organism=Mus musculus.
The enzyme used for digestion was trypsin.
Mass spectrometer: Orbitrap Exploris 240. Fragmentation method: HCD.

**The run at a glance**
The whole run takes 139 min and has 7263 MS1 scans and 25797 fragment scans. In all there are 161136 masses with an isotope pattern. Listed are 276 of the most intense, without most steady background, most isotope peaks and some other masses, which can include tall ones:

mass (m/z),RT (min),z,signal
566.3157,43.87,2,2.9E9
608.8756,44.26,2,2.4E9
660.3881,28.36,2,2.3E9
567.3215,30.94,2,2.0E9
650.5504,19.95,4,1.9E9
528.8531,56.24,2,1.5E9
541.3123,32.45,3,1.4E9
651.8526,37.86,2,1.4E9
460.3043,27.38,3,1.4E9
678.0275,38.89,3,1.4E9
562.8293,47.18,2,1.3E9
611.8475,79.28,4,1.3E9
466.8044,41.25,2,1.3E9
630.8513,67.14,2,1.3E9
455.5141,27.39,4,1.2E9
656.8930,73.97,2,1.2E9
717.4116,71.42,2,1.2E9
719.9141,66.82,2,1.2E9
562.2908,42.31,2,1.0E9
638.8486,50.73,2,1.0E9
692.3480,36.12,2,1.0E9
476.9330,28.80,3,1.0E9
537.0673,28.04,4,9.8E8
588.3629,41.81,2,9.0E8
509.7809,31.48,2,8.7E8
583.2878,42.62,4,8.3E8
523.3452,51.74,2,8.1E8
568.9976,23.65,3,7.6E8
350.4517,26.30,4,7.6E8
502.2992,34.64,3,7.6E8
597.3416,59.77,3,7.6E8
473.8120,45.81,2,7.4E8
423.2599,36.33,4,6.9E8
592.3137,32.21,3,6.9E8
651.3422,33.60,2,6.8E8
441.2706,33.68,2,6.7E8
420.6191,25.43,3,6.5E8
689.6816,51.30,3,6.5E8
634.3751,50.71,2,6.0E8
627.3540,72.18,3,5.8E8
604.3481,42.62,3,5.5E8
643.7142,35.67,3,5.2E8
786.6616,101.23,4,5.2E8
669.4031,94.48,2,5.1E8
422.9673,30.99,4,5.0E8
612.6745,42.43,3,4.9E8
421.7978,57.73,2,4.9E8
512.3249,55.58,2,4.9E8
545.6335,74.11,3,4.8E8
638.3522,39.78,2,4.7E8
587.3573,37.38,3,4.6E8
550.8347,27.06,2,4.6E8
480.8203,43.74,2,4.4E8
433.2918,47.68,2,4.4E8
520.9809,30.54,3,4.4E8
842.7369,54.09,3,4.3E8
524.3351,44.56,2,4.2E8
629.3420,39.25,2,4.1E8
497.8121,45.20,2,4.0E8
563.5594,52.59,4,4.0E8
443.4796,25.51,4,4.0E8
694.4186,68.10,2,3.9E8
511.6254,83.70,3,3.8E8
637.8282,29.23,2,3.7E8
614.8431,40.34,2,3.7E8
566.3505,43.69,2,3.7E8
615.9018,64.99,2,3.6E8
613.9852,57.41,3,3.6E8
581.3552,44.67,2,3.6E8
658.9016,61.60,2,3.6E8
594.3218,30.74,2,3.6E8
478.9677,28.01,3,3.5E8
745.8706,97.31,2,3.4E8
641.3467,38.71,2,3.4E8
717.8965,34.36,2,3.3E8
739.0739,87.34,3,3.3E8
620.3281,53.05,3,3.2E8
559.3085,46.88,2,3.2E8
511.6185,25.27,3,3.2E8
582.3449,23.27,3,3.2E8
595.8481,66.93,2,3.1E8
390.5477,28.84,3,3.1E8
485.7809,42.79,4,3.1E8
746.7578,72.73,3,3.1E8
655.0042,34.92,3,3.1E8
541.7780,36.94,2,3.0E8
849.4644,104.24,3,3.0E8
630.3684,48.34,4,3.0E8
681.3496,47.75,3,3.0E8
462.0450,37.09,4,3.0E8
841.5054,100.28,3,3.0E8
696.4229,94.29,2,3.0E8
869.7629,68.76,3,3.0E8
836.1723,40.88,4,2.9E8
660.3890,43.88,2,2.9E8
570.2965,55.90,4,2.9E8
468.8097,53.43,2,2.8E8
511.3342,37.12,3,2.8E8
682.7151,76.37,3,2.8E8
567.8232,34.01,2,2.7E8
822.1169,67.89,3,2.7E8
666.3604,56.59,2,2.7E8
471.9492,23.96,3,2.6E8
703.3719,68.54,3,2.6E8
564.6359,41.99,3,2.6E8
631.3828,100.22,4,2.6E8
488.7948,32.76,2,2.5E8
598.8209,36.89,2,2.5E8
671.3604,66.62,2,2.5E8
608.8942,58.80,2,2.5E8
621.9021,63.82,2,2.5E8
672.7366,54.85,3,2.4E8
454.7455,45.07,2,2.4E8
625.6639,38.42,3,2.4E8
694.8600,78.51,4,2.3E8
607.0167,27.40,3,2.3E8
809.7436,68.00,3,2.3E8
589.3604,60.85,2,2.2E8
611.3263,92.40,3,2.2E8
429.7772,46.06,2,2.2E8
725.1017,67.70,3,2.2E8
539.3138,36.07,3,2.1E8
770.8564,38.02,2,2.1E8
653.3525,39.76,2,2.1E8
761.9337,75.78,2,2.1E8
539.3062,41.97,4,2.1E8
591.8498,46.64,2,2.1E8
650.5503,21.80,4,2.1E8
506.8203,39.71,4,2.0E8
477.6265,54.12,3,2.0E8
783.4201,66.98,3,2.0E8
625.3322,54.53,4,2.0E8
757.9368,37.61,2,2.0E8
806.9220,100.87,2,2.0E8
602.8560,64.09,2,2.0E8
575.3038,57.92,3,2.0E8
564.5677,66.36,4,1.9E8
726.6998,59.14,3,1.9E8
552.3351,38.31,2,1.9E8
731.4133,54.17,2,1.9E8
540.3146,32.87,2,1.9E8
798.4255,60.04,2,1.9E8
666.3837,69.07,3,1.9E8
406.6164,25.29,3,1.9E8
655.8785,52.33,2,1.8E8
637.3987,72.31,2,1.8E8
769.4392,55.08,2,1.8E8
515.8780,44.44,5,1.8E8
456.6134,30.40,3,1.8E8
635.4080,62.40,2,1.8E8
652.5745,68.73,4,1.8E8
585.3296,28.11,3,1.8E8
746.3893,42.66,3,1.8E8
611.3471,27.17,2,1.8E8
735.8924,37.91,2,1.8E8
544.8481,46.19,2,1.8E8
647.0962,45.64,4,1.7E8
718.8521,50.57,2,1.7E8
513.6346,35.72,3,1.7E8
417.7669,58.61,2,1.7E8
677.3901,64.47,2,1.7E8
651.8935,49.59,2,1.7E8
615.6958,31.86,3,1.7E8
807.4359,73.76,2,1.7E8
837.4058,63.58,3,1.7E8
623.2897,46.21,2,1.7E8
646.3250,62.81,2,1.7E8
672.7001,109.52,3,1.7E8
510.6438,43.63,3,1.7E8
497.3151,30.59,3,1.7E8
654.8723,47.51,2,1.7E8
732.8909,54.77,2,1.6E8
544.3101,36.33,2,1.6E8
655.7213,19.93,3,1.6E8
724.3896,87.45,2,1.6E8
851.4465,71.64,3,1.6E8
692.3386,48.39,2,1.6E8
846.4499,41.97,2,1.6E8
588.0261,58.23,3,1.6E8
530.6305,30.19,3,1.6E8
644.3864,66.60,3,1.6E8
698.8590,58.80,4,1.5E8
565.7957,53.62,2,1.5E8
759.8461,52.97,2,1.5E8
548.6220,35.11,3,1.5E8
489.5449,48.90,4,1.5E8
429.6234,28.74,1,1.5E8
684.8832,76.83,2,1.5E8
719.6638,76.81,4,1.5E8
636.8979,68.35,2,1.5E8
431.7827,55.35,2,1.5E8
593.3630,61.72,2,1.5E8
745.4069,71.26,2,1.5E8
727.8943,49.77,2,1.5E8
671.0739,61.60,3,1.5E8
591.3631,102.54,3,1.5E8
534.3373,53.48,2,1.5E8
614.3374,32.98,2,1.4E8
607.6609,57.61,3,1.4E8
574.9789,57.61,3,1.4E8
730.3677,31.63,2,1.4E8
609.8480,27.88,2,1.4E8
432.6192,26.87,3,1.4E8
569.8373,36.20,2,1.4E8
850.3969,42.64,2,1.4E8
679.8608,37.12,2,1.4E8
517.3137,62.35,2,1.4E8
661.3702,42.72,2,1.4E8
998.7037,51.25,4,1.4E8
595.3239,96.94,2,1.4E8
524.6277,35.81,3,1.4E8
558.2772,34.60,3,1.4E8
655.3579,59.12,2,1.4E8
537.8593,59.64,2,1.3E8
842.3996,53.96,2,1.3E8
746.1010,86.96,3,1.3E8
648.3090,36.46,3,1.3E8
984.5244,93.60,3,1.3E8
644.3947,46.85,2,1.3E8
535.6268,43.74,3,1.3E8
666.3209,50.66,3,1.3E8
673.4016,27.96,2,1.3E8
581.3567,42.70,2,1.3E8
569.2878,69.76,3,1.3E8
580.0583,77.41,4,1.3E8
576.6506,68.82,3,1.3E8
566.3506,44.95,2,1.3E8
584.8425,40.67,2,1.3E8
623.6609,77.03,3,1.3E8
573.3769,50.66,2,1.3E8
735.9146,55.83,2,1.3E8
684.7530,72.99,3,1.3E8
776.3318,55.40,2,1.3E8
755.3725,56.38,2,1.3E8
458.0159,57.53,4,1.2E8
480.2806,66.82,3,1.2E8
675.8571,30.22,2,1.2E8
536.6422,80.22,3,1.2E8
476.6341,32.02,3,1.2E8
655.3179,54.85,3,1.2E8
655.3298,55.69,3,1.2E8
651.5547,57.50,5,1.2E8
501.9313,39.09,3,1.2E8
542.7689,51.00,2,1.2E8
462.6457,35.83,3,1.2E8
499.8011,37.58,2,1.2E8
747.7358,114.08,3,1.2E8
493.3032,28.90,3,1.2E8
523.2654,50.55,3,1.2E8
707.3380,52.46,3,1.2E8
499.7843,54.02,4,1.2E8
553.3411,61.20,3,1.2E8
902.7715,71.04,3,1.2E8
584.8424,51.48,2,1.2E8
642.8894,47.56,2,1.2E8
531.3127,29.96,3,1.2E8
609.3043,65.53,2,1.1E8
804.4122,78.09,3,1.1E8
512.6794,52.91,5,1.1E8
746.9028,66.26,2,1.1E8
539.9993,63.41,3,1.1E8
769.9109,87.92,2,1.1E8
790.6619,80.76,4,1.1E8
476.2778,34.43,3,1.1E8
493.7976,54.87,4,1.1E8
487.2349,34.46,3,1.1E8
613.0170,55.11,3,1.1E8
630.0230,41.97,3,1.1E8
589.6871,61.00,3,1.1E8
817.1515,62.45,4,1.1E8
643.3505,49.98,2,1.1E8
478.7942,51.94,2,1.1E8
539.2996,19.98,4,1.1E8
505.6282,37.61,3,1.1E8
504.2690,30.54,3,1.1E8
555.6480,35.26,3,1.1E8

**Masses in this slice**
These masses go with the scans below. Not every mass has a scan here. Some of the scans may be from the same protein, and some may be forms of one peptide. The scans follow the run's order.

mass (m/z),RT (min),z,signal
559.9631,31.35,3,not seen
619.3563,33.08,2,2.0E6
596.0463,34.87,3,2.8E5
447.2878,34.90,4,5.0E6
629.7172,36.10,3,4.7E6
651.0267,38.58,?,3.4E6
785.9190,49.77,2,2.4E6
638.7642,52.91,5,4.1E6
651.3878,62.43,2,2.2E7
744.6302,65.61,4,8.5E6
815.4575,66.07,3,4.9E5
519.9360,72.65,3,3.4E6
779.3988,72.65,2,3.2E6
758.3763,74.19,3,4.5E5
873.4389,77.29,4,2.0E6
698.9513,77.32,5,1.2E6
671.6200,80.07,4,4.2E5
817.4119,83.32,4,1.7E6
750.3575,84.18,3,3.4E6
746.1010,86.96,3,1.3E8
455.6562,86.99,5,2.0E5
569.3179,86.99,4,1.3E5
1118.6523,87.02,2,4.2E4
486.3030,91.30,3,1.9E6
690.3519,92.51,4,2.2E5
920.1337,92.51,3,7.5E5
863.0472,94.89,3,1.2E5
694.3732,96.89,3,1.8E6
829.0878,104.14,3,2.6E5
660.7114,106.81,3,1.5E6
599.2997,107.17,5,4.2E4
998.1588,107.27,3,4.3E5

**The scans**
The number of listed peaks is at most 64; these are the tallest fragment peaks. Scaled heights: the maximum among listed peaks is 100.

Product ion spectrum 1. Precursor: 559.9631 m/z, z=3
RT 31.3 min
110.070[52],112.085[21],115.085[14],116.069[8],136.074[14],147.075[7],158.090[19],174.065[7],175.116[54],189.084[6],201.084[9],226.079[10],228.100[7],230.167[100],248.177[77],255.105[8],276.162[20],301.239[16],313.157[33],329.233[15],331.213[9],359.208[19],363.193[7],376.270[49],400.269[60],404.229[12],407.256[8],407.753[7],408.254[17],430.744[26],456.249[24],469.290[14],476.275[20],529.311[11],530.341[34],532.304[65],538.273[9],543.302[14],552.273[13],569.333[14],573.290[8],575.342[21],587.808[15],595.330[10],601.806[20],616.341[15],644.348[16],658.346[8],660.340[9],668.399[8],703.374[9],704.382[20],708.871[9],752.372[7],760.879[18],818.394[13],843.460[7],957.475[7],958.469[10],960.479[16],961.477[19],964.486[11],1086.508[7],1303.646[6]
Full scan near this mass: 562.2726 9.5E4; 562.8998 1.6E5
Call: (+229.16)-EIGSSDREVLTSR, probability 99%
Identified fragments: 175.116 y1+, 363.193 y3+, 476.275 y4+, 575.342 y5+, 704.382 y6+, 430.744 y7++, 660.340 y12++, 359.208 b1+, 529.311 b3+, 616.341 b4+, 703.374 b5+, 818.394 b6+, 552.273 b8++, 601.806 b9++, 658.346 b10++, 708.871 b11++, 158.090 y1-NH3+, 843.460 y7-NH3+, 957.475 b7-NH3+, 1086.508 b8-NH3+, 331.213 a1+, 112.085 immonium R-NH3, 230.167 whole tag

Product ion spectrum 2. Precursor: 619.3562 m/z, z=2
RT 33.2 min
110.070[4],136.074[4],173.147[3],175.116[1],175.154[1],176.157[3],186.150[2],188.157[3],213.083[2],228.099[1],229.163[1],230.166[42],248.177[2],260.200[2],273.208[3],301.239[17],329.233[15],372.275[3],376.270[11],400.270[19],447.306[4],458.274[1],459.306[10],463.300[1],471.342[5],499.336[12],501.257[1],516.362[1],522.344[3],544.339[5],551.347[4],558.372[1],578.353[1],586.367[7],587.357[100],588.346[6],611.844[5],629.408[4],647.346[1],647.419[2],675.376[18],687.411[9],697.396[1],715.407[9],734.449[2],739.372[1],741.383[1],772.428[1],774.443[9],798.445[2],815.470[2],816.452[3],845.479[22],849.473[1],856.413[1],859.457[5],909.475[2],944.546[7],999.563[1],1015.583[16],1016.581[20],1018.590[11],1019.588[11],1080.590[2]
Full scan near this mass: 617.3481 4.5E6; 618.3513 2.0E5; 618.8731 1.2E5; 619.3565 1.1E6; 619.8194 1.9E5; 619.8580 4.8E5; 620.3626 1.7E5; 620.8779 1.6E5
Call: (+229.16)-VAVSEM(+15.99)K(+229.16), probability 98%
Identified fragments: 376.270 y1+, 739.372 y4+, 909.475 y6+, 329.233 b1+, 400.270 b2+, 499.336 b3+, 586.367 b4+, 715.407 b5+, 459.306 y2-CH4SO+, 588.346 y3-CH4SO+, 675.376 y4-CH4SO+, 774.443 y5-CH4SO+, 845.479 y6-CH4SO+, 697.396 b5-H2O+, 798.445 b6-CH4SO+, 301.239 a1+, 372.275 a2+, 471.342 a3+, 558.372 a4+, 687.411 a5+, 587.357 p-CH4SO++, 230.166 whole tag

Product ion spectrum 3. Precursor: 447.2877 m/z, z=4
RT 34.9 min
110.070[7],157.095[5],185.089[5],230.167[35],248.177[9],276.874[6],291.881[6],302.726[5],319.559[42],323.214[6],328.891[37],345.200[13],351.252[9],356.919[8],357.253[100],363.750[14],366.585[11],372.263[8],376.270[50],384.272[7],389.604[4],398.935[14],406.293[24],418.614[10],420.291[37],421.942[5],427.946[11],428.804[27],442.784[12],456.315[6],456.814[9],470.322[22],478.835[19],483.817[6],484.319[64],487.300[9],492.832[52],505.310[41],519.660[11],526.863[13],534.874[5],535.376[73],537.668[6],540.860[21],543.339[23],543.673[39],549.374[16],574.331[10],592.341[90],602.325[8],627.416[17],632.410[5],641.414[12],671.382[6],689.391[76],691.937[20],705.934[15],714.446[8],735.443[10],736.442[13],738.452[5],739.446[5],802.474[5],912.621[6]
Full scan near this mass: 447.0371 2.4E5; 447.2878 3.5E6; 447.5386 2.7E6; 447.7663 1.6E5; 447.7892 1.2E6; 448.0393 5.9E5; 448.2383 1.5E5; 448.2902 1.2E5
Call: (+229.16)-K(+229.16)RIQLPSEK(+229.16), probability 99%
Identified fragments: 376.270 y1+, 505.310 y2+, 592.341 y3+, 689.391 y4+, 345.200 y4++, 802.474 y5+, 372.263 b2++, 428.804 b3++, 492.832 b4++, 328.891 b4+++, 549.374 b5++, 366.585 b5+++, 398.935 b6+++, 641.414 b7++, 427.946 b7+++, 705.934 b8++, 487.300 y2-H2O+, 574.331 y3-H2O+, 671.382 y4-H2O+, 363.750 b2-NH3++, 420.291 b3-NH3++, 484.319 b4-NH3++, 540.860 b5-NH3++, 632.410 b7-H2O++, 442.784 p-H2O++++, 157.095 int PS-CO, 185.089 int PS, 230.167 whole tag

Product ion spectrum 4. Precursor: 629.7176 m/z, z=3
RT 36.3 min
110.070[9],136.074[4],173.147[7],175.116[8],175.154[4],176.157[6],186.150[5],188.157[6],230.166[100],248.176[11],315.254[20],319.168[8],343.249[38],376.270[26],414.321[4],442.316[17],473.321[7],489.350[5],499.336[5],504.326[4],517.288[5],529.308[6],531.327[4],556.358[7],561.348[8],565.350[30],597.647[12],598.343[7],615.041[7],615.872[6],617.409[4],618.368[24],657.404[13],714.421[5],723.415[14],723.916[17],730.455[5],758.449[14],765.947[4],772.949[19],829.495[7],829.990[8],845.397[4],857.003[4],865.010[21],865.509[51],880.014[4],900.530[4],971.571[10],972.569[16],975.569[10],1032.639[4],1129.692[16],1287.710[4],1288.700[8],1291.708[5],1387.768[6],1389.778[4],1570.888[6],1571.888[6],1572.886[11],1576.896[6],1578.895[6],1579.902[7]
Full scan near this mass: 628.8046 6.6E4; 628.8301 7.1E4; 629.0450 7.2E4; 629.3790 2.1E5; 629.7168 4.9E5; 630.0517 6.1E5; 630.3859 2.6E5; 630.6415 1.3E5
Call: (+229.16)-LVGGTTPGK(+229.16)GGQK(+229.16), probability 99%
Identified fragments: 376.270 y1+, 504.326 y2+, 561.348 y3+, 618.368 y4+, 1032.639 y6+, 1129.692 y7+, 565.350 y7++, 615.872 y8++, 723.415 y11++, 772.949 y12++, 343.249 b1+, 442.316 b2+, 499.336 b3+, 556.358 b4+, 657.404 b5+, 758.449 b6+, 315.254 a1+, 414.321 a2+, 730.455 a6+, 230.166 whole tag, 723.916 y11++ 13C

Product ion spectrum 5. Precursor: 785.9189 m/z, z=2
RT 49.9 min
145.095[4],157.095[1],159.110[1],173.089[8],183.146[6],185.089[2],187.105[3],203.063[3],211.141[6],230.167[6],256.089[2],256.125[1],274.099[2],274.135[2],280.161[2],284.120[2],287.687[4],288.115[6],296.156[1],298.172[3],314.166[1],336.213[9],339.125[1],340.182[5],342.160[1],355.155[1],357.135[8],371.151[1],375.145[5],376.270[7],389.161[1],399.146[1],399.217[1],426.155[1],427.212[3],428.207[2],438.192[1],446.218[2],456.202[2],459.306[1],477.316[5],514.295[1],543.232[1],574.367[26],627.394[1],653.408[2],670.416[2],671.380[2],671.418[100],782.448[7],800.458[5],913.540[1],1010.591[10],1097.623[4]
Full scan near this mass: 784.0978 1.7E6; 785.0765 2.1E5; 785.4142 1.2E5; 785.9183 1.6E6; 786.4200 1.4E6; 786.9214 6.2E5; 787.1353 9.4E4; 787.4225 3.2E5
Call: TADSVSPLEPPTK(+229.16), probability 99%
Identified fragments: 376.270 y1+, 477.316 y2+, 574.367 y3+, 671.418 y4+, 800.458 y5+, 913.540 y6+, 1010.591 y7+, 1097.623 y8+, 173.089 b2+, 288.115 b3+, 375.145 b4+, 459.306 y2-H2O+, 653.408 y4-H2O+, 782.448 y5-H2O+, 357.135 b4-H2O+, 456.202 b5-H2O+, 543.232 b6-H2O+, 145.095 a2+, 157.095 int SP-CO, 159.110 int SV-CO, 183.146 int PL-CO, 185.089 int SP, 187.105 int SV, 203.063 int DS, 211.141 int PL, 256.089 int ADS-H2O, 256.125 int SVS-H2O, 274.099 int ADS, 274.135 int SVS, 280.161 int SPL-H2O, 296.156 int PPT, 298.172 int SPL, 340.182 int PLE, 389.161 int DSVS, 427.212 int SPLE, 230.167 whole tag

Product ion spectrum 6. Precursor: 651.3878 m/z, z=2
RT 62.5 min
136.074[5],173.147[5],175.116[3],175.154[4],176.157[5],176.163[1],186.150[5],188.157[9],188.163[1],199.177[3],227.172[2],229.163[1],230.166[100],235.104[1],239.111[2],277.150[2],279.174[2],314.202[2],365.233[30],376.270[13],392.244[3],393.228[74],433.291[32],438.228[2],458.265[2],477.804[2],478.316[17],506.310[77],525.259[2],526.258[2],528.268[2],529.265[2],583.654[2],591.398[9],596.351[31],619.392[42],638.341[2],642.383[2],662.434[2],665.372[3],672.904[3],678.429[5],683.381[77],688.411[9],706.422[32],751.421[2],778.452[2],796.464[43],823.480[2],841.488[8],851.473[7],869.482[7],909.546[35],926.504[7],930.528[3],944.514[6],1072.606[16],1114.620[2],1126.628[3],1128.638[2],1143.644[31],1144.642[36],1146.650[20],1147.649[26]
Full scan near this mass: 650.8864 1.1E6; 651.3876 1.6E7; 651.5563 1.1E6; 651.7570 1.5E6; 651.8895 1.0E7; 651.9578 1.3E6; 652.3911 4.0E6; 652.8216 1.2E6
Call: (+229.16)-YLISYGK(+229.16), probability 99%
Identified fragments: 376.270 y1+, 433.291 y2+, 596.351 y3+, 683.381 y4+, 796.464 y5+, 909.546 y6+, 393.228 b1+, 506.310 b2+, 619.392 b3+, 706.422 b4+, 869.482 b5+, 926.504 b6+, 665.372 y4-H2O+, 778.452 y5-H2O+, 688.411 b4-H2O+, 851.473 b5-H2O+, 365.233 a1+, 478.316 a2+, 591.398 a3+, 678.429 a4+, 841.488 a5+, 642.383 p-H2O++, 199.177 int LI-CO, 227.172 int LI, 314.202 int LIS, 136.074 immonium Y, 230.166 whole tag

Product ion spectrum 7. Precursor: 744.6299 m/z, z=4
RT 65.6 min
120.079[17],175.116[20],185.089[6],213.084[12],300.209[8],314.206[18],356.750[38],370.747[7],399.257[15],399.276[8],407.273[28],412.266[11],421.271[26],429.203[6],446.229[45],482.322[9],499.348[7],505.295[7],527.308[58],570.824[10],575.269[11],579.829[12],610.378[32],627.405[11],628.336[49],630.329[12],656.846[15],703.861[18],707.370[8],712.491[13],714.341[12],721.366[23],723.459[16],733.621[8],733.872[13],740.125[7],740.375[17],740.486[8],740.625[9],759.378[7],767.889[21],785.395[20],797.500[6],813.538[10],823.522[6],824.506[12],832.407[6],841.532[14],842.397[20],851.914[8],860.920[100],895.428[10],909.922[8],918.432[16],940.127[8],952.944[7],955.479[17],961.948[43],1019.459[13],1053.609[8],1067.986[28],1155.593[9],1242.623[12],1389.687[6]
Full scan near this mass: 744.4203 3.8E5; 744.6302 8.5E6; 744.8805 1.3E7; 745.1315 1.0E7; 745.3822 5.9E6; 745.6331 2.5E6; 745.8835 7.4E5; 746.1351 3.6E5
Call: (+229.16)-RLQITPDSN(+0.98)GEQFSSLIQREPSSR, probability 99%
Identified fragments: 175.116 y1+, 446.229 y4+, 575.269 y5+, 630.329 y11++, 703.861 y12++, 767.889 y13++, 832.407 y14++, 860.920 y15++, 918.432 y16++, 961.948 y17++, 1019.459 y18++, 1067.986 y19++, 499.348 b2+, 627.405 b3+, 314.206 b3++, 740.486 b4+, 370.747 b4++, 841.532 b5+, 421.271 b5++, 1053.609 b7+, 527.308 b7++, 570.824 b8++, 628.336 b9++, 656.846 b10++, 721.366 b11++, 785.395 b12++, 429.203 y4-NH3+, 714.341 y6-NH3+, 842.397 y7-NH3+, 955.479 y8-NH3+, 1155.593 y10-NH3+, 1242.623 y11-NH3+, 1389.687 y12-NH3+, 759.378 y13-NH3++, 851.914 y15-H2O++, 909.922 y16-NH3++, 952.944 y17-H2O++, 482.322 b2-NH3+, 610.378 b3-NH3+, 723.459 b4-NH3+, 823.522 b5-H2O+, 824.506 b5-NH3+, 412.266 b5-H2O++, 712.491 a4+, 813.538 a5+, 740.125 p-H2O++++, 740.375 p-NH3++++, 185.089 int PS, 213.084 int PD, 120.079 immonium F, 740.625 p-NH3++++ 13C

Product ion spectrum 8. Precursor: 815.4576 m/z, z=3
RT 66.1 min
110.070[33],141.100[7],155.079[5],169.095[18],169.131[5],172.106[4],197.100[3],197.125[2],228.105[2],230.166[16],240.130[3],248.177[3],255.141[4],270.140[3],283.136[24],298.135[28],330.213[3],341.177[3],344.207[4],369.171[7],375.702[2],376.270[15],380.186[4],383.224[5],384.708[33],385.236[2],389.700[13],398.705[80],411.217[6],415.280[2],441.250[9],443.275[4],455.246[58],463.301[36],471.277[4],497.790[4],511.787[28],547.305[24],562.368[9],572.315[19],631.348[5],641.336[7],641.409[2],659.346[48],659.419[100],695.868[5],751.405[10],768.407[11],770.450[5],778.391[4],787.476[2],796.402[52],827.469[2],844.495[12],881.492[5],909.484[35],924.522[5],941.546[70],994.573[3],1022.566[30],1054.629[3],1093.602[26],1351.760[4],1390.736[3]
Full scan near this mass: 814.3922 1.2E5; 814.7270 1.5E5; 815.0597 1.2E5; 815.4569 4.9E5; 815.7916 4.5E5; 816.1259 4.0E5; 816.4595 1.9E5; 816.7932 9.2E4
Call: (+229.16)-NVESHLLAPAEIPGQPVSK(+229.16), probability 99%
Identified fragments: 376.270 y1+, 463.301 y2+, 562.368 y3+, 659.419 y4+, 330.213 y4++, 787.476 y5+, 844.495 y6+, 941.546 y7+, 471.277 y7++, 1054.629 y8+, 1351.760 y11+, 344.207 b1+, 443.275 b2+, 572.315 b3+, 659.346 b4+, 796.402 b5+, 398.705 b5++, 909.484 b6+, 455.246 b6++, 1022.566 b7+, 511.787 b7++, 1093.602 b8+, 547.305 b8++, 631.348 b10++, 1390.736 b11+, 695.868 b11++, 641.409 y4-H2O+, 770.450 y5-NH3+, 385.236 y5-H2O++, 827.469 y6-NH3+, 924.522 y7-NH3+, 641.336 b4-H2O+, 778.391 b5-H2O+, 389.700 b5-H2O++, 415.280 a2+, 768.407 a5+, 881.492 a6+, 994.573 a7+, 141.100 int AP-CO, 155.079 int PG, 169.095 int AP, 169.131 int PV-CO, 197.125 int PV, 240.130 int APA, 283.136 int PGQ, 298.135 int PAE, 369.171 int APAE, 380.186 int PGQP, 411.217 int PAEI, 110.070 immonium H, 230.166 whole tag

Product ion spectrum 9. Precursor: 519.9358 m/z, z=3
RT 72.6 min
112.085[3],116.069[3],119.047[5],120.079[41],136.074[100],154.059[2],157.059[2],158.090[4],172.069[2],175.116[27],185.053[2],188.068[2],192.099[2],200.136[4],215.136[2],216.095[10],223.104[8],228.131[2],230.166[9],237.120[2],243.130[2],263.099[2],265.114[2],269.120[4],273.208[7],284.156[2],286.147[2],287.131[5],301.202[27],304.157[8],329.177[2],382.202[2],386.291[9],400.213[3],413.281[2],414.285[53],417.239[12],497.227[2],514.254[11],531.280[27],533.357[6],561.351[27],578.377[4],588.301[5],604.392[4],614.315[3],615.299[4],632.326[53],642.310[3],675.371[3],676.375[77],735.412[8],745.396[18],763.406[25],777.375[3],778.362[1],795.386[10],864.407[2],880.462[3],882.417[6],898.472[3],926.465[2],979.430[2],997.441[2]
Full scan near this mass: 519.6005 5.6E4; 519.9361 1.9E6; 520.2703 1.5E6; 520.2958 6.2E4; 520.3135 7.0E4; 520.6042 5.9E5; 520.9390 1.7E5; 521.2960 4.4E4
Call: (+229.16)-ALFDSYTNLER, probability 99%
Identified fragments: 175.116 y1+, 304.157 y2+, 417.239 y3+, 531.280 y4+, 632.326 y5+, 795.386 y6+, 882.417 y7+, 997.441 y8+, 301.202 b1+, 414.285 b2+, 561.351 b3+, 676.375 b4+, 763.406 b5+, 926.465 b6+, 158.090 y1-NH3+, 286.147 y2-H2O+, 287.131 y2-NH3+, 400.213 y3-NH3+, 514.254 y4-NH3+, 614.315 y5-H2O+, 615.299 y5-NH3+, 777.375 y6-H2O+, 778.362 y6-NH3+, 864.407 y7-H2O+, 979.430 y8-H2O+, 745.396 b5-H2O+, 273.208 a1+, 386.291 a2+, 533.357 a3+, 735.412 a5+, 898.472 a6+, 200.136 int NL-CO, 215.136 int LE-CO, 216.095 int TN, 228.131 int NL, 237.120 int YT-CO, 243.130 int LE, 263.099 int FD, 265.114 int YT, 329.177 int TNL, 112.085 immonium R-NH3, 120.079 immonium F, 136.074 immonium Y, 230.166 whole tag

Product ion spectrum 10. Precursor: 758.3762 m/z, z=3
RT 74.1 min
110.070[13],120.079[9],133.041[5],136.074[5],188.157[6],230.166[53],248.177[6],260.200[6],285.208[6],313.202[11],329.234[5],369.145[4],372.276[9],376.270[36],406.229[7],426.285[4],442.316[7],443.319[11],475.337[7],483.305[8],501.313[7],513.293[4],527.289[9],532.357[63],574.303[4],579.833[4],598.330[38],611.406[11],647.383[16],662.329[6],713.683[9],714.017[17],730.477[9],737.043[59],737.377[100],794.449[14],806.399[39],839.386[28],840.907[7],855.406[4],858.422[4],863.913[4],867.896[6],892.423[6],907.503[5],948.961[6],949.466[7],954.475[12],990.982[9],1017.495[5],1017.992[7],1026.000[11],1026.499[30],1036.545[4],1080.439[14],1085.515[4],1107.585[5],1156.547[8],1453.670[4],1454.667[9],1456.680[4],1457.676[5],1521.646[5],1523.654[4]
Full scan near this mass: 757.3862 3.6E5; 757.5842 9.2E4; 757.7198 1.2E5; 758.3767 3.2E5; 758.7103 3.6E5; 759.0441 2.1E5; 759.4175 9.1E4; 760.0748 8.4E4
Call: (+229.16)-M(+15.99)LGN(+0.98)GRLEAMC(+57.02)FDGVK(+229.16), probability 99%
Identified fragments: 376.270 y1+, 475.337 y2+, 532.357 y3+, 647.383 y4+, 794.449 y5+, 954.475 y6+, 1085.515 y7+, 1156.547 y8+, 806.399 y12++, 863.913 y13++, 892.423 y14++, 948.961 y15++, 662.329 b4+, 855.406 y13-NH3++, 426.285 b2-CH4SO+, 483.305 b3-CH4SO+, 598.330 b4-CH4SO+, 858.422 b6-NH3+, 737.043 p-CH4SO+++, 120.079 immonium F, 133.041 immonium C(cam), 230.166 whole tag, 737.377 p-CH4SO+++ 13C, 949.466 y15++ 13C

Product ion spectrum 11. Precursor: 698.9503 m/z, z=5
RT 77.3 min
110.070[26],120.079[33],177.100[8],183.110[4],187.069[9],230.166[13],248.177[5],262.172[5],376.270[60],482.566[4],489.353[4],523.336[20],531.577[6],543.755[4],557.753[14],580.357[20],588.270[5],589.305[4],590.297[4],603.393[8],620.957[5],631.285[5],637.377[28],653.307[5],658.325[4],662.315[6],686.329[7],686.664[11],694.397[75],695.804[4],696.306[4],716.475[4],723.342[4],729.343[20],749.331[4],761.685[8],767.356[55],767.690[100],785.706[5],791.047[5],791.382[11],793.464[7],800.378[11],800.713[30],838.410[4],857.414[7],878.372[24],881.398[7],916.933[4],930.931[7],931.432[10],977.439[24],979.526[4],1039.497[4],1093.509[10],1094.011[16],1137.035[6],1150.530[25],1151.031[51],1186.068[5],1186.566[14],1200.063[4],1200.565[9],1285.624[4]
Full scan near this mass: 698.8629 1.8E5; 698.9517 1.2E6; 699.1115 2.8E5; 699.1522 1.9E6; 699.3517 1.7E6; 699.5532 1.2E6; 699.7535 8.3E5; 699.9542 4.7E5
Call: (+229.16)-GSNTC(+57.02)EVHFENTRVPVENVLGEVGGGFK(+229.16), probability 99%
Identified fragments: 376.270 y1+, 523.336 y2+, 262.172 y2++, 580.357 y3+, 637.377 y4+, 694.397 y5+, 793.464 y6+, 979.526 y8+, 589.305 b4+, 749.331 b5+, 878.372 b6+, 977.439 b7+, 557.753 b8++, 631.285 b9++, 695.804 b10++, 881.398 b13++, 930.931 b14++, 620.957 b14+++, 653.307 b15+++, 686.329 b16+++, 1093.509 b17++, 729.343 b17+++, 1150.530 b18++, 767.356 b18+++, 1200.063 b19++, 800.378 b19+++, 187.069 int GE, 110.070 immonium H, 120.079 immonium F, 230.166 whole tag, 686.664 b16+++ 13C, 696.306 b10++ 13C, 767.690 b18+++ 13C, 800.713 b19+++ 13C, 931.432 b14++ 13C, 1094.011 b17++ 13C, 1151.031 b18++ 13C, 1200.565 b19++ 13C

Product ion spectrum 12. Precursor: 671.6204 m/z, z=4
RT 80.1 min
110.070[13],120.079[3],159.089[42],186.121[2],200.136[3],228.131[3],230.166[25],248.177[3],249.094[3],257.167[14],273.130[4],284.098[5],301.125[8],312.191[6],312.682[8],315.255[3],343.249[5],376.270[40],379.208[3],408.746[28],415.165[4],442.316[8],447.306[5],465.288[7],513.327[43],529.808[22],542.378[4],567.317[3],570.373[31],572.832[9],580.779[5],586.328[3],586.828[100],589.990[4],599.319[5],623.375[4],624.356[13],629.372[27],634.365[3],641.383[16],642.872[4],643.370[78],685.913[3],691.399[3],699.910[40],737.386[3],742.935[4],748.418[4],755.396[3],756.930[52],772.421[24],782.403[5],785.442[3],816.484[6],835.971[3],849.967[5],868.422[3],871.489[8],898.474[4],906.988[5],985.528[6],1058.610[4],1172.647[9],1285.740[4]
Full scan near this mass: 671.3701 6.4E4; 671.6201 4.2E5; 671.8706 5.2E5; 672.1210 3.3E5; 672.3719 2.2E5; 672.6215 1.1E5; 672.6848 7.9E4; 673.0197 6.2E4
Call: (+229.16)-K(+229.16)NDIENILNWNVMQHK(+229.16), probability 99%
Identified fragments: 376.270 y1+, 513.327 y2+, 257.167 y2++, 641.383 y3+, 772.421 y4+, 871.489 y5+, 985.528 y6+, 816.484 b3+, 408.746 b3++, 465.288 b4++, 1058.610 b5+, 529.808 b5++, 1172.647 b6+, 586.828 b6++, 1285.740 b7+, 643.370 b7++, 699.910 b8++, 756.930 b9++, 849.967 b10++, 906.988 b11++, 623.375 y3-H2O+, 624.356 y3-NH3+, 312.682 y3-NH3++, 755.396 y4-NH3+, 634.365 b7-H2O++, 691.399 b8-NH3++, 748.418 b9-NH3++, 898.474 b11-NH3++, 200.136 int NI-CO, 228.131 int NI, 273.130 int NW-CO, 301.125 int NW, 415.165 int NWN, 110.070 immonium H, 159.089 immonium W, 230.166 whole tag

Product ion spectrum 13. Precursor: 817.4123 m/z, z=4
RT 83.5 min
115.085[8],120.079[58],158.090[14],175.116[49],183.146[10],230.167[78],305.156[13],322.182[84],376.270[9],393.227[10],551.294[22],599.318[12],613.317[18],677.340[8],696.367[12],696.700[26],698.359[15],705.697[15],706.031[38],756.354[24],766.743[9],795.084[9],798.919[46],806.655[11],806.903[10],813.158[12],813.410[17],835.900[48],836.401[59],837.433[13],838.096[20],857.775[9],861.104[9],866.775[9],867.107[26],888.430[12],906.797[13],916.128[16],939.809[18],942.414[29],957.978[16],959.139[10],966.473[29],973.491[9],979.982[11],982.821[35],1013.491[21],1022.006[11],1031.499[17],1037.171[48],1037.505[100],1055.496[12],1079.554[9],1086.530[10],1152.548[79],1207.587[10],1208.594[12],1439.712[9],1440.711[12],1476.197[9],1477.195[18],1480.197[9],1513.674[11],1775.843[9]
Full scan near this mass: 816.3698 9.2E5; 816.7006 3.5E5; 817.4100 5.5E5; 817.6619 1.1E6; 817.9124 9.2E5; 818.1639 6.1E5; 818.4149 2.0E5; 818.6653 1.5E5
Call: (+229.16)-YSAFRELEQTTDSK(+229.16)PLGESFAEFR, probability 99%
Identified fragments: 175.116 y1+, 322.182 y2+, 756.354 y6+, 942.414 y8+, 1055.496 y9+, 1152.548 y10+, 798.919 y12++, 393.227 b1+, 551.294 b3+, 698.359 b4+, 613.317 b8++, 677.340 b9++, 835.900 b12++, 705.697 b14+++, 866.775 b19+++, 1031.499 b23+++, 158.090 y1-NH3+, 305.156 y2-NH3+, 837.433 b5-NH3+, 966.473 b6-NH3+, 1079.554 b7-NH3+, 1208.594 b8-NH3+, 813.158 p-NH3++++, 120.079 immonium F, 230.167 whole tag, 706.031 b14+++ 13C, 813.410 p-NH3++++ 13C, 836.401 b12++ 13C, 867.107 b19+++ 13C

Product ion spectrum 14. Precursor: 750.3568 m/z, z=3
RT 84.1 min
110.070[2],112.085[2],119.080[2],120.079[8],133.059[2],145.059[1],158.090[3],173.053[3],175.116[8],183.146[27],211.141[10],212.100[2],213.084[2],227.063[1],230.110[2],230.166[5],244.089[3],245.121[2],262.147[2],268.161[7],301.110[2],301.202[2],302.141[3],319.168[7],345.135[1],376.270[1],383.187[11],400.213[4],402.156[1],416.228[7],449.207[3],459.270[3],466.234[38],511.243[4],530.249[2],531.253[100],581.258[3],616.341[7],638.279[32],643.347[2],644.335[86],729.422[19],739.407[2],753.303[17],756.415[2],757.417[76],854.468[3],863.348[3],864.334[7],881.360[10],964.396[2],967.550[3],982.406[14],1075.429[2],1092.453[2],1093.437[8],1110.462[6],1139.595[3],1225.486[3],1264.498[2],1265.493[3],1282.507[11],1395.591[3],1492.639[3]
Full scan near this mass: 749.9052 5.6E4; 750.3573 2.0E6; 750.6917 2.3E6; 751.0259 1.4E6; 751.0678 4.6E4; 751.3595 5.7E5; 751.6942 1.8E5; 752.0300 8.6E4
Call: (+229.16)-ADDLLPLGDQTQDGDFGSR, probability 99%
Identified fragments: 175.116 y1+, 262.147 y2+, 319.168 y3+, 466.234 y4+, 581.258 y5+, 638.279 y6+, 753.303 y7+, 881.360 y8+, 982.406 y9+, 1110.462 y10+, 1225.486 y11+, 1282.507 y12+, 1395.591 y13+, 1492.639 y14+, 301.202 b1+, 416.228 b2+, 531.253 b3+, 644.335 b4+, 757.417 b5+, 854.468 b6+, 967.550 b7+, 1139.595 b9+, 158.090 y1-NH3+, 245.121 y2-NH3+, 302.141 y3-NH3+, 449.207 y4-NH3+, 863.348 y8-H2O+, 864.334 y8-NH3+, 964.396 y9-H2O+, 1092.453 y10-H2O+, 1093.437 y10-NH3+, 1264.498 y12-H2O+, 1265.493 y12-NH3+, 739.407 b5-H2O+, 616.341 a4+, 729.422 a5+, 145.059 int GS, 173.053 int GD, 183.146 int LP-CO, 211.141 int LP, 212.100 int QT-H2O, 230.110 int QT, 244.089 int DQ, 268.161 int PLG, 301.110 int GDQ, 345.135 int DQT, 383.187 int PLGD, 402.156 int GDQT, 511.243 int PLGDQ, 112.085 immonium R-NH3, 120.079 immonium F, 230.166 whole tag

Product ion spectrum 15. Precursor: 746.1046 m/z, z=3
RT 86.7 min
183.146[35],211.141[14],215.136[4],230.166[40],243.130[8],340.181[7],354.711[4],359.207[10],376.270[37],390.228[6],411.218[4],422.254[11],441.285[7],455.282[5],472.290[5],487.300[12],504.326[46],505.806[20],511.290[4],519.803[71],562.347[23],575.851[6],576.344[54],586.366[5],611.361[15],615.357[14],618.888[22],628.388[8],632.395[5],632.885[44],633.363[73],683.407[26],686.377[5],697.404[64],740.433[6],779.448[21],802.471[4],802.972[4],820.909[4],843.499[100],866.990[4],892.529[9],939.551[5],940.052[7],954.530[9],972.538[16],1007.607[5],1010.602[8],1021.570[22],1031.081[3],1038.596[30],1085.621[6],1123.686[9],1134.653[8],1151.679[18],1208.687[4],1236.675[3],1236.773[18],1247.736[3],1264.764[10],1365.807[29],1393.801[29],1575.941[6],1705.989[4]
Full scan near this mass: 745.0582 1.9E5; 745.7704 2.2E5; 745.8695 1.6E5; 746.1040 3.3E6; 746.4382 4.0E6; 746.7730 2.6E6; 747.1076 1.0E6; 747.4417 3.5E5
Call: (+229.16)-EIRPALELLEPIEQK(+229.16), probability 99%
Identified fragments: 376.270 y1+, 504.326 y2+, 633.363 y3+, 843.499 y5+, 422.254 y5++, 972.538 y6+, 1085.621 y7+, 939.551 y14++, 359.207 b1+, 472.290 b2+, 628.388 b3+, 455.282 b6++, 1038.596 b7+, 519.803 b7++, 1151.679 b8+, 576.344 b8++, 1264.764 b9+, 632.885 b9++, 1393.801 b10+, 697.404 b10++, 802.471 b12++, 866.990 b13++, 487.300 y2-NH3+, 615.357 y3-H2O+, 954.530 y6-H2O+, 611.361 b3-NH3+, 354.711 b4-NH3++, 779.448 b5-NH3+, 390.228 b5-NH3++, 892.529 b6-NH3+, 1021.570 b7-NH3+, 511.290 b7-NH3++, 1134.653 b8-NH3+, 1247.736 b9-NH3+, 1010.602 a7+, 1123.686 a8+, 1236.773 a9+, 1365.807 a10+, 740.433 p-NH3+++, 183.146 int PI-CO, 211.141 int PI, 215.136 int LE-CO, 243.130 int LE, 340.181 int LEP, 411.218 int PALE, 230.166 whole tag, 802.972 b12++ 13C, 940.052 y14++ 13C

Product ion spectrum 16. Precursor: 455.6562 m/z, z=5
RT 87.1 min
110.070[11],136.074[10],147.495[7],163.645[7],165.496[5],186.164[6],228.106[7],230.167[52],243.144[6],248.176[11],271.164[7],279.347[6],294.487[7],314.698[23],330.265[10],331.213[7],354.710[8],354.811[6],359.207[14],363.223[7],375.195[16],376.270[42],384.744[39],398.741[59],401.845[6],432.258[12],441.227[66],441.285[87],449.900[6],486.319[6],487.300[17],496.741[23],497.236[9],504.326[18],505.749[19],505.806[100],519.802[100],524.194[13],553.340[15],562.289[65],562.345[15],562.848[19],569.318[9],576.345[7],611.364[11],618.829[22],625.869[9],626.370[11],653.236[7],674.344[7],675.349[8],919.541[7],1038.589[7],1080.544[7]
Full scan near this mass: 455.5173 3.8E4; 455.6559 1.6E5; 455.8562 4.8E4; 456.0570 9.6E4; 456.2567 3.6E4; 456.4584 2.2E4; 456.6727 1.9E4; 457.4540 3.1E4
Against scan 15, the neutral mass is about 37.95 Da heavier. Recurring here: scan 15's b1+, b7+, b7++, b8++, y1+ and y2+. Moved by the same mass, divided by the ion's charge: that scan's y5++ to 441.227.
Call: (+229.16)-EIRPALELLEPIEQK(+229.16) and a calcium ion in place of two protons (+37.947 Da), position not fixed by the fragments, probability 90%
Identified fragments: 376.270 y1+, 504.326 y2+, 441.227 y5++, 505.749 y6++, 562.289 y7++, 618.829 y8++, 359.207 b1+, 314.698 b3++, 363.223 b4++, 398.741 b5++, 1038.589 b7+, 519.802 b7++, 576.345 b8++, 486.319 y2-H2O+, 487.300 y2-NH3+, 496.741 y6-H2O++, 497.236 y6-NH3++, 674.344 y9-H2O++, 611.364 b3-NH3+, 354.710 b4-NH3++, 331.213 a1+, 569.318 p++++, 230.167 whole tag

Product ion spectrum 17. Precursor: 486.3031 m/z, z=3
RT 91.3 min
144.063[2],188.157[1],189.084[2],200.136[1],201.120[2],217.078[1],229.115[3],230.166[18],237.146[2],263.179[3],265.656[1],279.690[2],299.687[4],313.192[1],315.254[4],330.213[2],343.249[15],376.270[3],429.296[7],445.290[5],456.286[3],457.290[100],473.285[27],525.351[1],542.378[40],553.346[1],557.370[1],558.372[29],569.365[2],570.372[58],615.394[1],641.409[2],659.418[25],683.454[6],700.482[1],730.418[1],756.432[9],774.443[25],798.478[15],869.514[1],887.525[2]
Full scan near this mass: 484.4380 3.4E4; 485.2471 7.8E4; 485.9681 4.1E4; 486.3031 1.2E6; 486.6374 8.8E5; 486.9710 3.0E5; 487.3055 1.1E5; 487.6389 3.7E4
Call: (+229.16)-LNILDTLS(-18.01)K(+229.16), probability 90%
Identified fragments: 376.270 y1+, 445.290 y2+, 558.372 y3+, 279.690 y3++, 659.418 y4+, 330.213 y4++, 774.443 y5+, 887.525 y6+, 343.249 b1+, 457.290 b2+, 570.372 b3+, 683.454 b4+, 798.478 b5+, 641.409 y4-H2O+, 756.432 y5-H2O+, 869.514 y6-H2O+, 553.346 b3-NH3+, 315.254 a1+, 429.296 a2+, 542.378 a3+, 189.084 int DT-CO, 201.120 int LD-CO, 217.078 int DT, 229.115 int LD, 230.166 whole tag

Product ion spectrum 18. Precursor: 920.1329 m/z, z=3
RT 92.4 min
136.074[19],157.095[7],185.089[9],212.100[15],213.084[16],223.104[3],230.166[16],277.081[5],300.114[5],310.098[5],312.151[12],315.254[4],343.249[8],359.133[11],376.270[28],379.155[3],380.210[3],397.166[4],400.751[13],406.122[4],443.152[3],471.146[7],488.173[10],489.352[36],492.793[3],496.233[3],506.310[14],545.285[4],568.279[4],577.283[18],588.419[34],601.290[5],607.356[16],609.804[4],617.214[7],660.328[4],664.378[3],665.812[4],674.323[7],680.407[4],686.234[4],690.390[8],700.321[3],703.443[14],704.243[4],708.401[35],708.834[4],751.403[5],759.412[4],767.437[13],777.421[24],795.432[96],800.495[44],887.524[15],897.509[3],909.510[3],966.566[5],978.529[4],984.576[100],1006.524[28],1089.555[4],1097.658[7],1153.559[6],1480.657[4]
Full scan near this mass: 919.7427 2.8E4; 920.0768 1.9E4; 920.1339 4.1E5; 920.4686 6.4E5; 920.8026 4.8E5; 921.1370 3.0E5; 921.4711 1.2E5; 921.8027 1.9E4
Call: (+229.16)-LYTTSPNM(+15.99)EESYLPSPDVLK(+229.16), probability 99%
Identified fragments: 376.270 y1+, 489.352 y2+, 588.419 y3+, 703.443 y4+, 800.495 y5+, 400.751 y5++, 887.524 y6+, 984.576 y7+, 492.793 y7++, 1097.658 y8+, 343.249 b1+, 506.310 b2+, 607.356 b3+, 708.401 b4+, 795.432 b5+, 1006.524 b7+, 1153.559 b8+, 966.566 y7-H2O+, 690.390 b4-H2O+, 777.421 b5-H2O+, 1089.555 b8-CH4SO+, 1480.657 b11-H2O+, 315.254 a1+, 680.407 a4+, 767.437 a5+, 978.529 a7+, 157.095 int SP-CO, 185.089 int SP, 212.100 int PN, 213.084 int PD, 277.081 int M(+15.99)E, 300.114 int SPD, 312.151 int PDV, 359.133 int PNM(+15.99), 397.166 int PSPD, 406.122 int M(+15.99)EE, 488.173 int PNM(+15.99)E, 496.233 int PSPDV, 617.214 int PNM(+15.99)EE, 704.243 int PNM(+15.99)EES, 136.074 immonium Y, 230.166 whole tag

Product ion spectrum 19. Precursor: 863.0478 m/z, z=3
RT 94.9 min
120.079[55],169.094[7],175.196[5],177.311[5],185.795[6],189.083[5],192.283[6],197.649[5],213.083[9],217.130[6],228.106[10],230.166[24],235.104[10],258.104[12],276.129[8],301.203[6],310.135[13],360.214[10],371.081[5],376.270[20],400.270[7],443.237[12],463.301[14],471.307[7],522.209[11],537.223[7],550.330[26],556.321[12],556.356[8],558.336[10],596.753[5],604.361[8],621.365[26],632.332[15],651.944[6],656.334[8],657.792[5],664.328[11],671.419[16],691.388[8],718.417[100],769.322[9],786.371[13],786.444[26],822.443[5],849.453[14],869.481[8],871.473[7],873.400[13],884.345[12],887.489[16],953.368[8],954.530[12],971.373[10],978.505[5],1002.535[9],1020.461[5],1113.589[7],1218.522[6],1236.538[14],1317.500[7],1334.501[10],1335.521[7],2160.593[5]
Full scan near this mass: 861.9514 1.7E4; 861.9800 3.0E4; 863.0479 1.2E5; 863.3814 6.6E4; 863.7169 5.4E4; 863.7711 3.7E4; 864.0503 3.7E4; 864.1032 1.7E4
Call: (+229.16)-SGS(+79.97)IDDSFTDFQEMPASSK(+229.16), probability 75%; or (+229.16)-S(+79.97)GSIDDSFTDFQEMPASSK(+229.16), probability 20%
Too few site-determining ions to place the modification firmly.
Identified fragments (best match): 376.270 y1+, 463.301 y2+, 550.330 y3+, 621.365 y4+, 718.417 y5+, 849.453 y6+, 978.505 y7+, 769.322 b5+, 884.345 b6+, 971.373 b7+, 1334.501 b10+, 443.237 b3-H3PO4+, 556.321 b4-H3PO4+, 786.371 b6-H3PO4+, 873.400 b7-H3PO4+, 953.368 b7-H2O+, 1020.461 b8-H3PO4+, 1236.538 b10-H3PO4+, 169.094 int PA, 235.104 int SF, 258.104 int QE, 276.129 int FQ, 120.079 immonium F, 230.166 whole tag

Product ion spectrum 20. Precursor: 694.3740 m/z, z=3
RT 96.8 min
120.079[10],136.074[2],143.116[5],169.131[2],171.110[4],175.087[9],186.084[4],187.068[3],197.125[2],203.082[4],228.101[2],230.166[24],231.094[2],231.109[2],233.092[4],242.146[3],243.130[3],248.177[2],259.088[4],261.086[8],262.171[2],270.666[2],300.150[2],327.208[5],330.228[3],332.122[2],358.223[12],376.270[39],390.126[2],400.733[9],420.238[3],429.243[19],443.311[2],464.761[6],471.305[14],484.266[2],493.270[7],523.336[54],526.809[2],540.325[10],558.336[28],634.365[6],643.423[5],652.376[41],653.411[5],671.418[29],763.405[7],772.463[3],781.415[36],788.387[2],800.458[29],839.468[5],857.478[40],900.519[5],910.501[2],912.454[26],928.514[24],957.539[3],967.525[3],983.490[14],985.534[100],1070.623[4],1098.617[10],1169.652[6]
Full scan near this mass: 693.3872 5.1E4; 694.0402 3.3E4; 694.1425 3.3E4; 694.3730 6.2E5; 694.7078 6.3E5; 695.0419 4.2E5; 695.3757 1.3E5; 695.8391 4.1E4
Call: (+229.16)-QLSLEGAGLAMEEFK(+229.16), probability 99%
Identified fragments: 376.270 y1+, 523.336 y2+, 262.171 y2++, 652.376 y3+, 781.415 y4+, 912.454 y5+, 983.490 y6+, 358.223 b1+, 471.305 b2+, 558.336 b3+, 671.418 b4+, 800.458 b5+, 857.478 b6+, 928.514 b7+, 985.534 b8+, 1098.617 b9+, 1169.652 b10+, 634.365 y3-H2O+, 763.405 y4-H2O+, 540.325 b3-H2O+, 653.411 b4-H2O+, 839.468 b6-H2O+, 910.501 b7-H2O+, 967.525 b8-H2O+, 330.228 a1+, 443.311 a2+, 643.423 a4+, 772.463 a5+, 900.519 a7+, 957.539 a8+, 1070.623 a9+, 143.116 int GL-CO, 171.110 int GL, 175.087 int AM-CO, 186.084 int GAG, 187.068 int EG, 203.082 int AM, 231.094 int EE-CO, 233.092 int ME-CO, 242.146 int AGL, 243.130 int LE, 259.088 int EE, 261.086 int ME, 300.150 int LEG, 332.122 int AME, 390.126 int MEE, 120.079 immonium F, 230.166 whole tag

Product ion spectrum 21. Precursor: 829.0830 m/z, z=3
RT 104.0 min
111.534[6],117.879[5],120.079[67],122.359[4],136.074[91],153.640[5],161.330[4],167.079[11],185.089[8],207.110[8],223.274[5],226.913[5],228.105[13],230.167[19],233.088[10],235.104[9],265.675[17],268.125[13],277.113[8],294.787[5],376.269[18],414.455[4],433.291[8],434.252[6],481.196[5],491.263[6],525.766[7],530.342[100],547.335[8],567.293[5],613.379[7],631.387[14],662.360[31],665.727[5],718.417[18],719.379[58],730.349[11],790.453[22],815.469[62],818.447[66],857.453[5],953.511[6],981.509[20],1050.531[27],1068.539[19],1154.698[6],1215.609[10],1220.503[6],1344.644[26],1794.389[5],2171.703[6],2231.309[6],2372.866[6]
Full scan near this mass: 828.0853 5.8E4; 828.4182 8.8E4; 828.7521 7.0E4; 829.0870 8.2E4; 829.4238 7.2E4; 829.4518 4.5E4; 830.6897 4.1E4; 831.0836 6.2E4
Call: (+229.16)-GFLDGVYSFEYYPSTPGK(+229.16), probability 99%
Identified fragments: 376.269 y1+, 433.291 y2+, 530.342 y3+, 265.675 y3++, 631.387 y4+, 718.417 y5+, 815.469 y6+, 434.252 b2+, 547.335 b3+, 662.360 b4+, 719.379 b5+, 818.447 b6+, 981.509 b7+, 1068.539 b8+, 1215.609 b9+, 1344.644 b10+, 613.379 y4-H2O+, 1050.531 b8-H2O+, 790.453 a6+, 953.511 a7+, 167.079 int PS-H2O, 185.089 int PS, 207.110 int SF-CO, 235.104 int SF, 277.113 int FE, 120.079 immonium F, 136.074 immonium Y, 230.167 whole tag

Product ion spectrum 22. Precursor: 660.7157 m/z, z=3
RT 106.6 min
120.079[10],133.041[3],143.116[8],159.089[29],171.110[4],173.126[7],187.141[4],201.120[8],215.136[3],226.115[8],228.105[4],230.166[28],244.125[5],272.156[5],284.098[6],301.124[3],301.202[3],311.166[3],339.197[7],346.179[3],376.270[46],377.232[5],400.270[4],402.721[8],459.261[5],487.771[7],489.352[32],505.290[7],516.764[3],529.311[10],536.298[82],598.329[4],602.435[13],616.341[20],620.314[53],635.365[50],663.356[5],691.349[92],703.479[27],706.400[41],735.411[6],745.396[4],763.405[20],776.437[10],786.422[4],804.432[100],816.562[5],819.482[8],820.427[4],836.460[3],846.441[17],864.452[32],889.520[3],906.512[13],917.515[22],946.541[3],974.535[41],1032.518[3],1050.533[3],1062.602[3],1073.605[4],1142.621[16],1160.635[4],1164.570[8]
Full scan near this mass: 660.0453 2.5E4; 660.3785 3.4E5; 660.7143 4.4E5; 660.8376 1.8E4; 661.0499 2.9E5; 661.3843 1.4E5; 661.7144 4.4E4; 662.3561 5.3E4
Call: (+229.16)-AVESFTWNITILK(+229.16), probability 99%
Identified fragments: 376.270 y1+, 489.352 y2+, 602.435 y3+, 703.479 y4+, 816.562 y5+, 301.202 b1+, 400.270 b2+, 529.311 b3+, 616.341 b4+, 763.405 b5+, 864.452 b6+, 1050.533 b7+, 1164.570 b8+, 598.329 b4-H2O+, 745.396 b5-H2O+, 846.441 b6-H2O+, 1032.518 b7-H2O+, 735.411 a5+, 836.460 a6+, 120.079 immonium F, 159.089 immonium W, 230.166 whole tag

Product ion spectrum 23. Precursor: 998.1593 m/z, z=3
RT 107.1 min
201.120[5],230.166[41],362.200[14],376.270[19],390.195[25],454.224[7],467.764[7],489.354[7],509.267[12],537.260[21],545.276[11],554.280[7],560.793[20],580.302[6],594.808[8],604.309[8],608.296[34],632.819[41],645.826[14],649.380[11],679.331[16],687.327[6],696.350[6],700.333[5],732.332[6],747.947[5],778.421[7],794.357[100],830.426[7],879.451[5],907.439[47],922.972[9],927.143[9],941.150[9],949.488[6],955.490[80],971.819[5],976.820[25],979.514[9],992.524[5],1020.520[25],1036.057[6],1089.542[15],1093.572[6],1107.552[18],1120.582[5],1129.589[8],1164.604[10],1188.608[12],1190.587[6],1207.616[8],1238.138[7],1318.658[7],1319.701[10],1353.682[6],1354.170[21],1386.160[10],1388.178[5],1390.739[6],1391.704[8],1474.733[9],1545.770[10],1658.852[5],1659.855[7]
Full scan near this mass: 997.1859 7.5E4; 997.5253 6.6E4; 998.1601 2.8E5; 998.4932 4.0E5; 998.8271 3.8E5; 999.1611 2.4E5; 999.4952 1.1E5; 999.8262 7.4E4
Call: (+229.16)-C(+57.02)FAADIISVLAM(+15.99)TM(+15.99)SGEREC(+57.02)LK(+229.16), probability 99%
Identified fragments: 376.270 y1+, 489.354 y2+, 649.380 y3+, 778.421 y4+, 467.764 y5++, 1120.582 y7+, 560.793 y7++, 1207.616 y8+, 604.309 y8++, 390.195 b1+, 537.260 b2+, 608.296 b3+, 679.331 b4+, 794.357 b5+, 907.439 b6+, 1020.520 b7+, 1107.552 b8+, 1319.701 b10+, 1390.739 b11+, 1190.587 y8-NH3+, 1089.542 b8-H2O+, 1188.608 b9-H2O+, 362.200 a1+, 509.267 a2+, 580.302 a3+, 879.451 a6+, 992.524 a7+, 976.820 p-CH4SO+++, 201.120 int IS, 230.166 whole tag

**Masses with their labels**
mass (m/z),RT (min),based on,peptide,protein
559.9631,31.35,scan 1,(+229.16)-EIGSSDREVLTSR,Pnpt1
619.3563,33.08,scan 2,(+229.16)-VAVSEM(+15.99)K(+229.16),Aco1
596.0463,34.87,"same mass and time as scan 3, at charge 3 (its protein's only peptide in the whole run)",(+229.16)-K(+229.16)RIQLPSEK(+229.16),Gabarapl2 (rests on one peptide)
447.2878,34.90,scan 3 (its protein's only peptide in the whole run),(+229.16)-K(+229.16)RIQLPSEK(+229.16),Gabarapl2 (rests on one peptide)
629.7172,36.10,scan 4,(+229.16)-LVGGTTPGK(+229.16)GGQK(+229.16),Suclg1
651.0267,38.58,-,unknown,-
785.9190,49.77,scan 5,TADSVSPLEPPTK(+229.16),Synrg
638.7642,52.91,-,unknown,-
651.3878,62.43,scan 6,(+229.16)-YLISYGK(+229.16),Plcl2
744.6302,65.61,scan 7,(+229.16)-RLQITPDSN(+0.98)GEQFSSLIQREPSSR,Nedd4l
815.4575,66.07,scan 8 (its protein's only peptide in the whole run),(+229.16)-NVESHLLAPAEIPGQPVSK(+229.16),Eif4enif1 (rests on one peptide)
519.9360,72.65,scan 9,(+229.16)-ALFDSYTNLER,Abi2
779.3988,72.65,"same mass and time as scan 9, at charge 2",(+229.16)-ALFDSYTNLER,Abi2
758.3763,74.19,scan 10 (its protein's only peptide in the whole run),(+229.16)-M(+15.99)LGN(+0.98)GRLEAMC(+57.02)FDGVK(+229.16),Eif1ax (rests on one peptide)
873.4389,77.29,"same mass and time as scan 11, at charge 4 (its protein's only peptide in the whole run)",(+229.16)-GSNTC(+57.02)EVHFENTRVPVENVLGEVGGGFK(+229.16),Acad9 (rests on one peptide)
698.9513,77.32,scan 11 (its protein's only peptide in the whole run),(+229.16)-GSNTC(+57.02)EVHFENTRVPVENVLGEVGGGFK(+229.16),Acad9 (rests on one peptide)
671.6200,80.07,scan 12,(+229.16)-K(+229.16)NDIENILNWNVMQHK(+229.16),Aco1
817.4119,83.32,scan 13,(+229.16)-YSAFRELEQTTDSK(+229.16)PLGESFAEFR,Synrg
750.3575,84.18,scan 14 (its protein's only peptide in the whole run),(+229.16)-ADDLLPLGDQTQDGDFGSR,Sart1 (rests on one peptide)
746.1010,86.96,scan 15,(+229.16)-EIRPALELLEPIEQK(+229.16),Gdi2
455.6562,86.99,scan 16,"(+229.16)-EIRPALELLEPIEQK(+229.16), carrying a calcium ion in place of two protons (+37.947 Da) at an undetermined site",Gdi2
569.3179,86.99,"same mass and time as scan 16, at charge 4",(+229.16)-EIRPALELLEPIEQK(+229.16) with a calcium ion in place of two protons (+37.947 Da); the site is not settled,Gdi2
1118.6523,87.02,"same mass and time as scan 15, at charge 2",(+229.16)-EIRPALELLEPIEQK(+229.16),Gdi2
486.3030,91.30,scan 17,(+229.16)-LNILDTLS(-18.01)K(+229.16),Psmd2
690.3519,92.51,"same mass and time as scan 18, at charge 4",(+229.16)-LYTTSPNM(+15.99)EESYLPSPDVLK(+229.16),Plcl2
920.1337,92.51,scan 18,(+229.16)-LYTTSPNM(+15.99)EESYLPSPDVLK(+229.16),Plcl2
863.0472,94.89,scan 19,(+229.16)-SGS(+79.97)IDDSFTDFQEMPASSK(+229.16) (site uncertain),Synrg
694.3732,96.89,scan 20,(+229.16)-QLSLEGAGLAMEEFK(+229.16),Synrg
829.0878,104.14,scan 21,(+229.16)-GFLDGVYSFEYYPSTPGK(+229.16),Flnb
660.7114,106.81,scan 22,(+229.16)-AVESFTWNITILK(+229.16),Plcl2
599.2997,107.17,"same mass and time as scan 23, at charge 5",(+229.16)-C(+57.02)FAADIISVLAM(+15.99)TM(+15.99)SGEREC(+57.02)LK(+229.16),Psmd2
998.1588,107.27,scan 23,(+229.16)-C(+57.02)FAADIISVLAM(+15.99)TM(+15.99)SGEREC(+57.02)LK(+229.16),Psmd2

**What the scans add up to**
- Scans 2 and 12: 2 peptides of Cytoplasmic aconitate hydratase (Aco1, P28271). These scans cover residues 57-72 and 380-386 of its 889 residues.
- Scans 5, 13, 19 and 20: 4 peptides of Synergin gamma (Synrg, Q5SV85). These scans cover residues 465-483, 535-558, 571-583 and 742-756 of its 1306 residues.
- Scans 6, 18 and 22: 3 peptides of Inactive phospholipase C-like protein 2 (Plcl2, Q8K394). These scans cover residues 249-255, 544-563 and 1057-1069 of its 1128 residues.
- Scans 17 and 23: 2 peptides of 26S proteasome non-ATPase regulatory subunit 2 (Psmd2, Q8VDM4). These scans cover residues 120-141 and 704-712 of its 908 residues.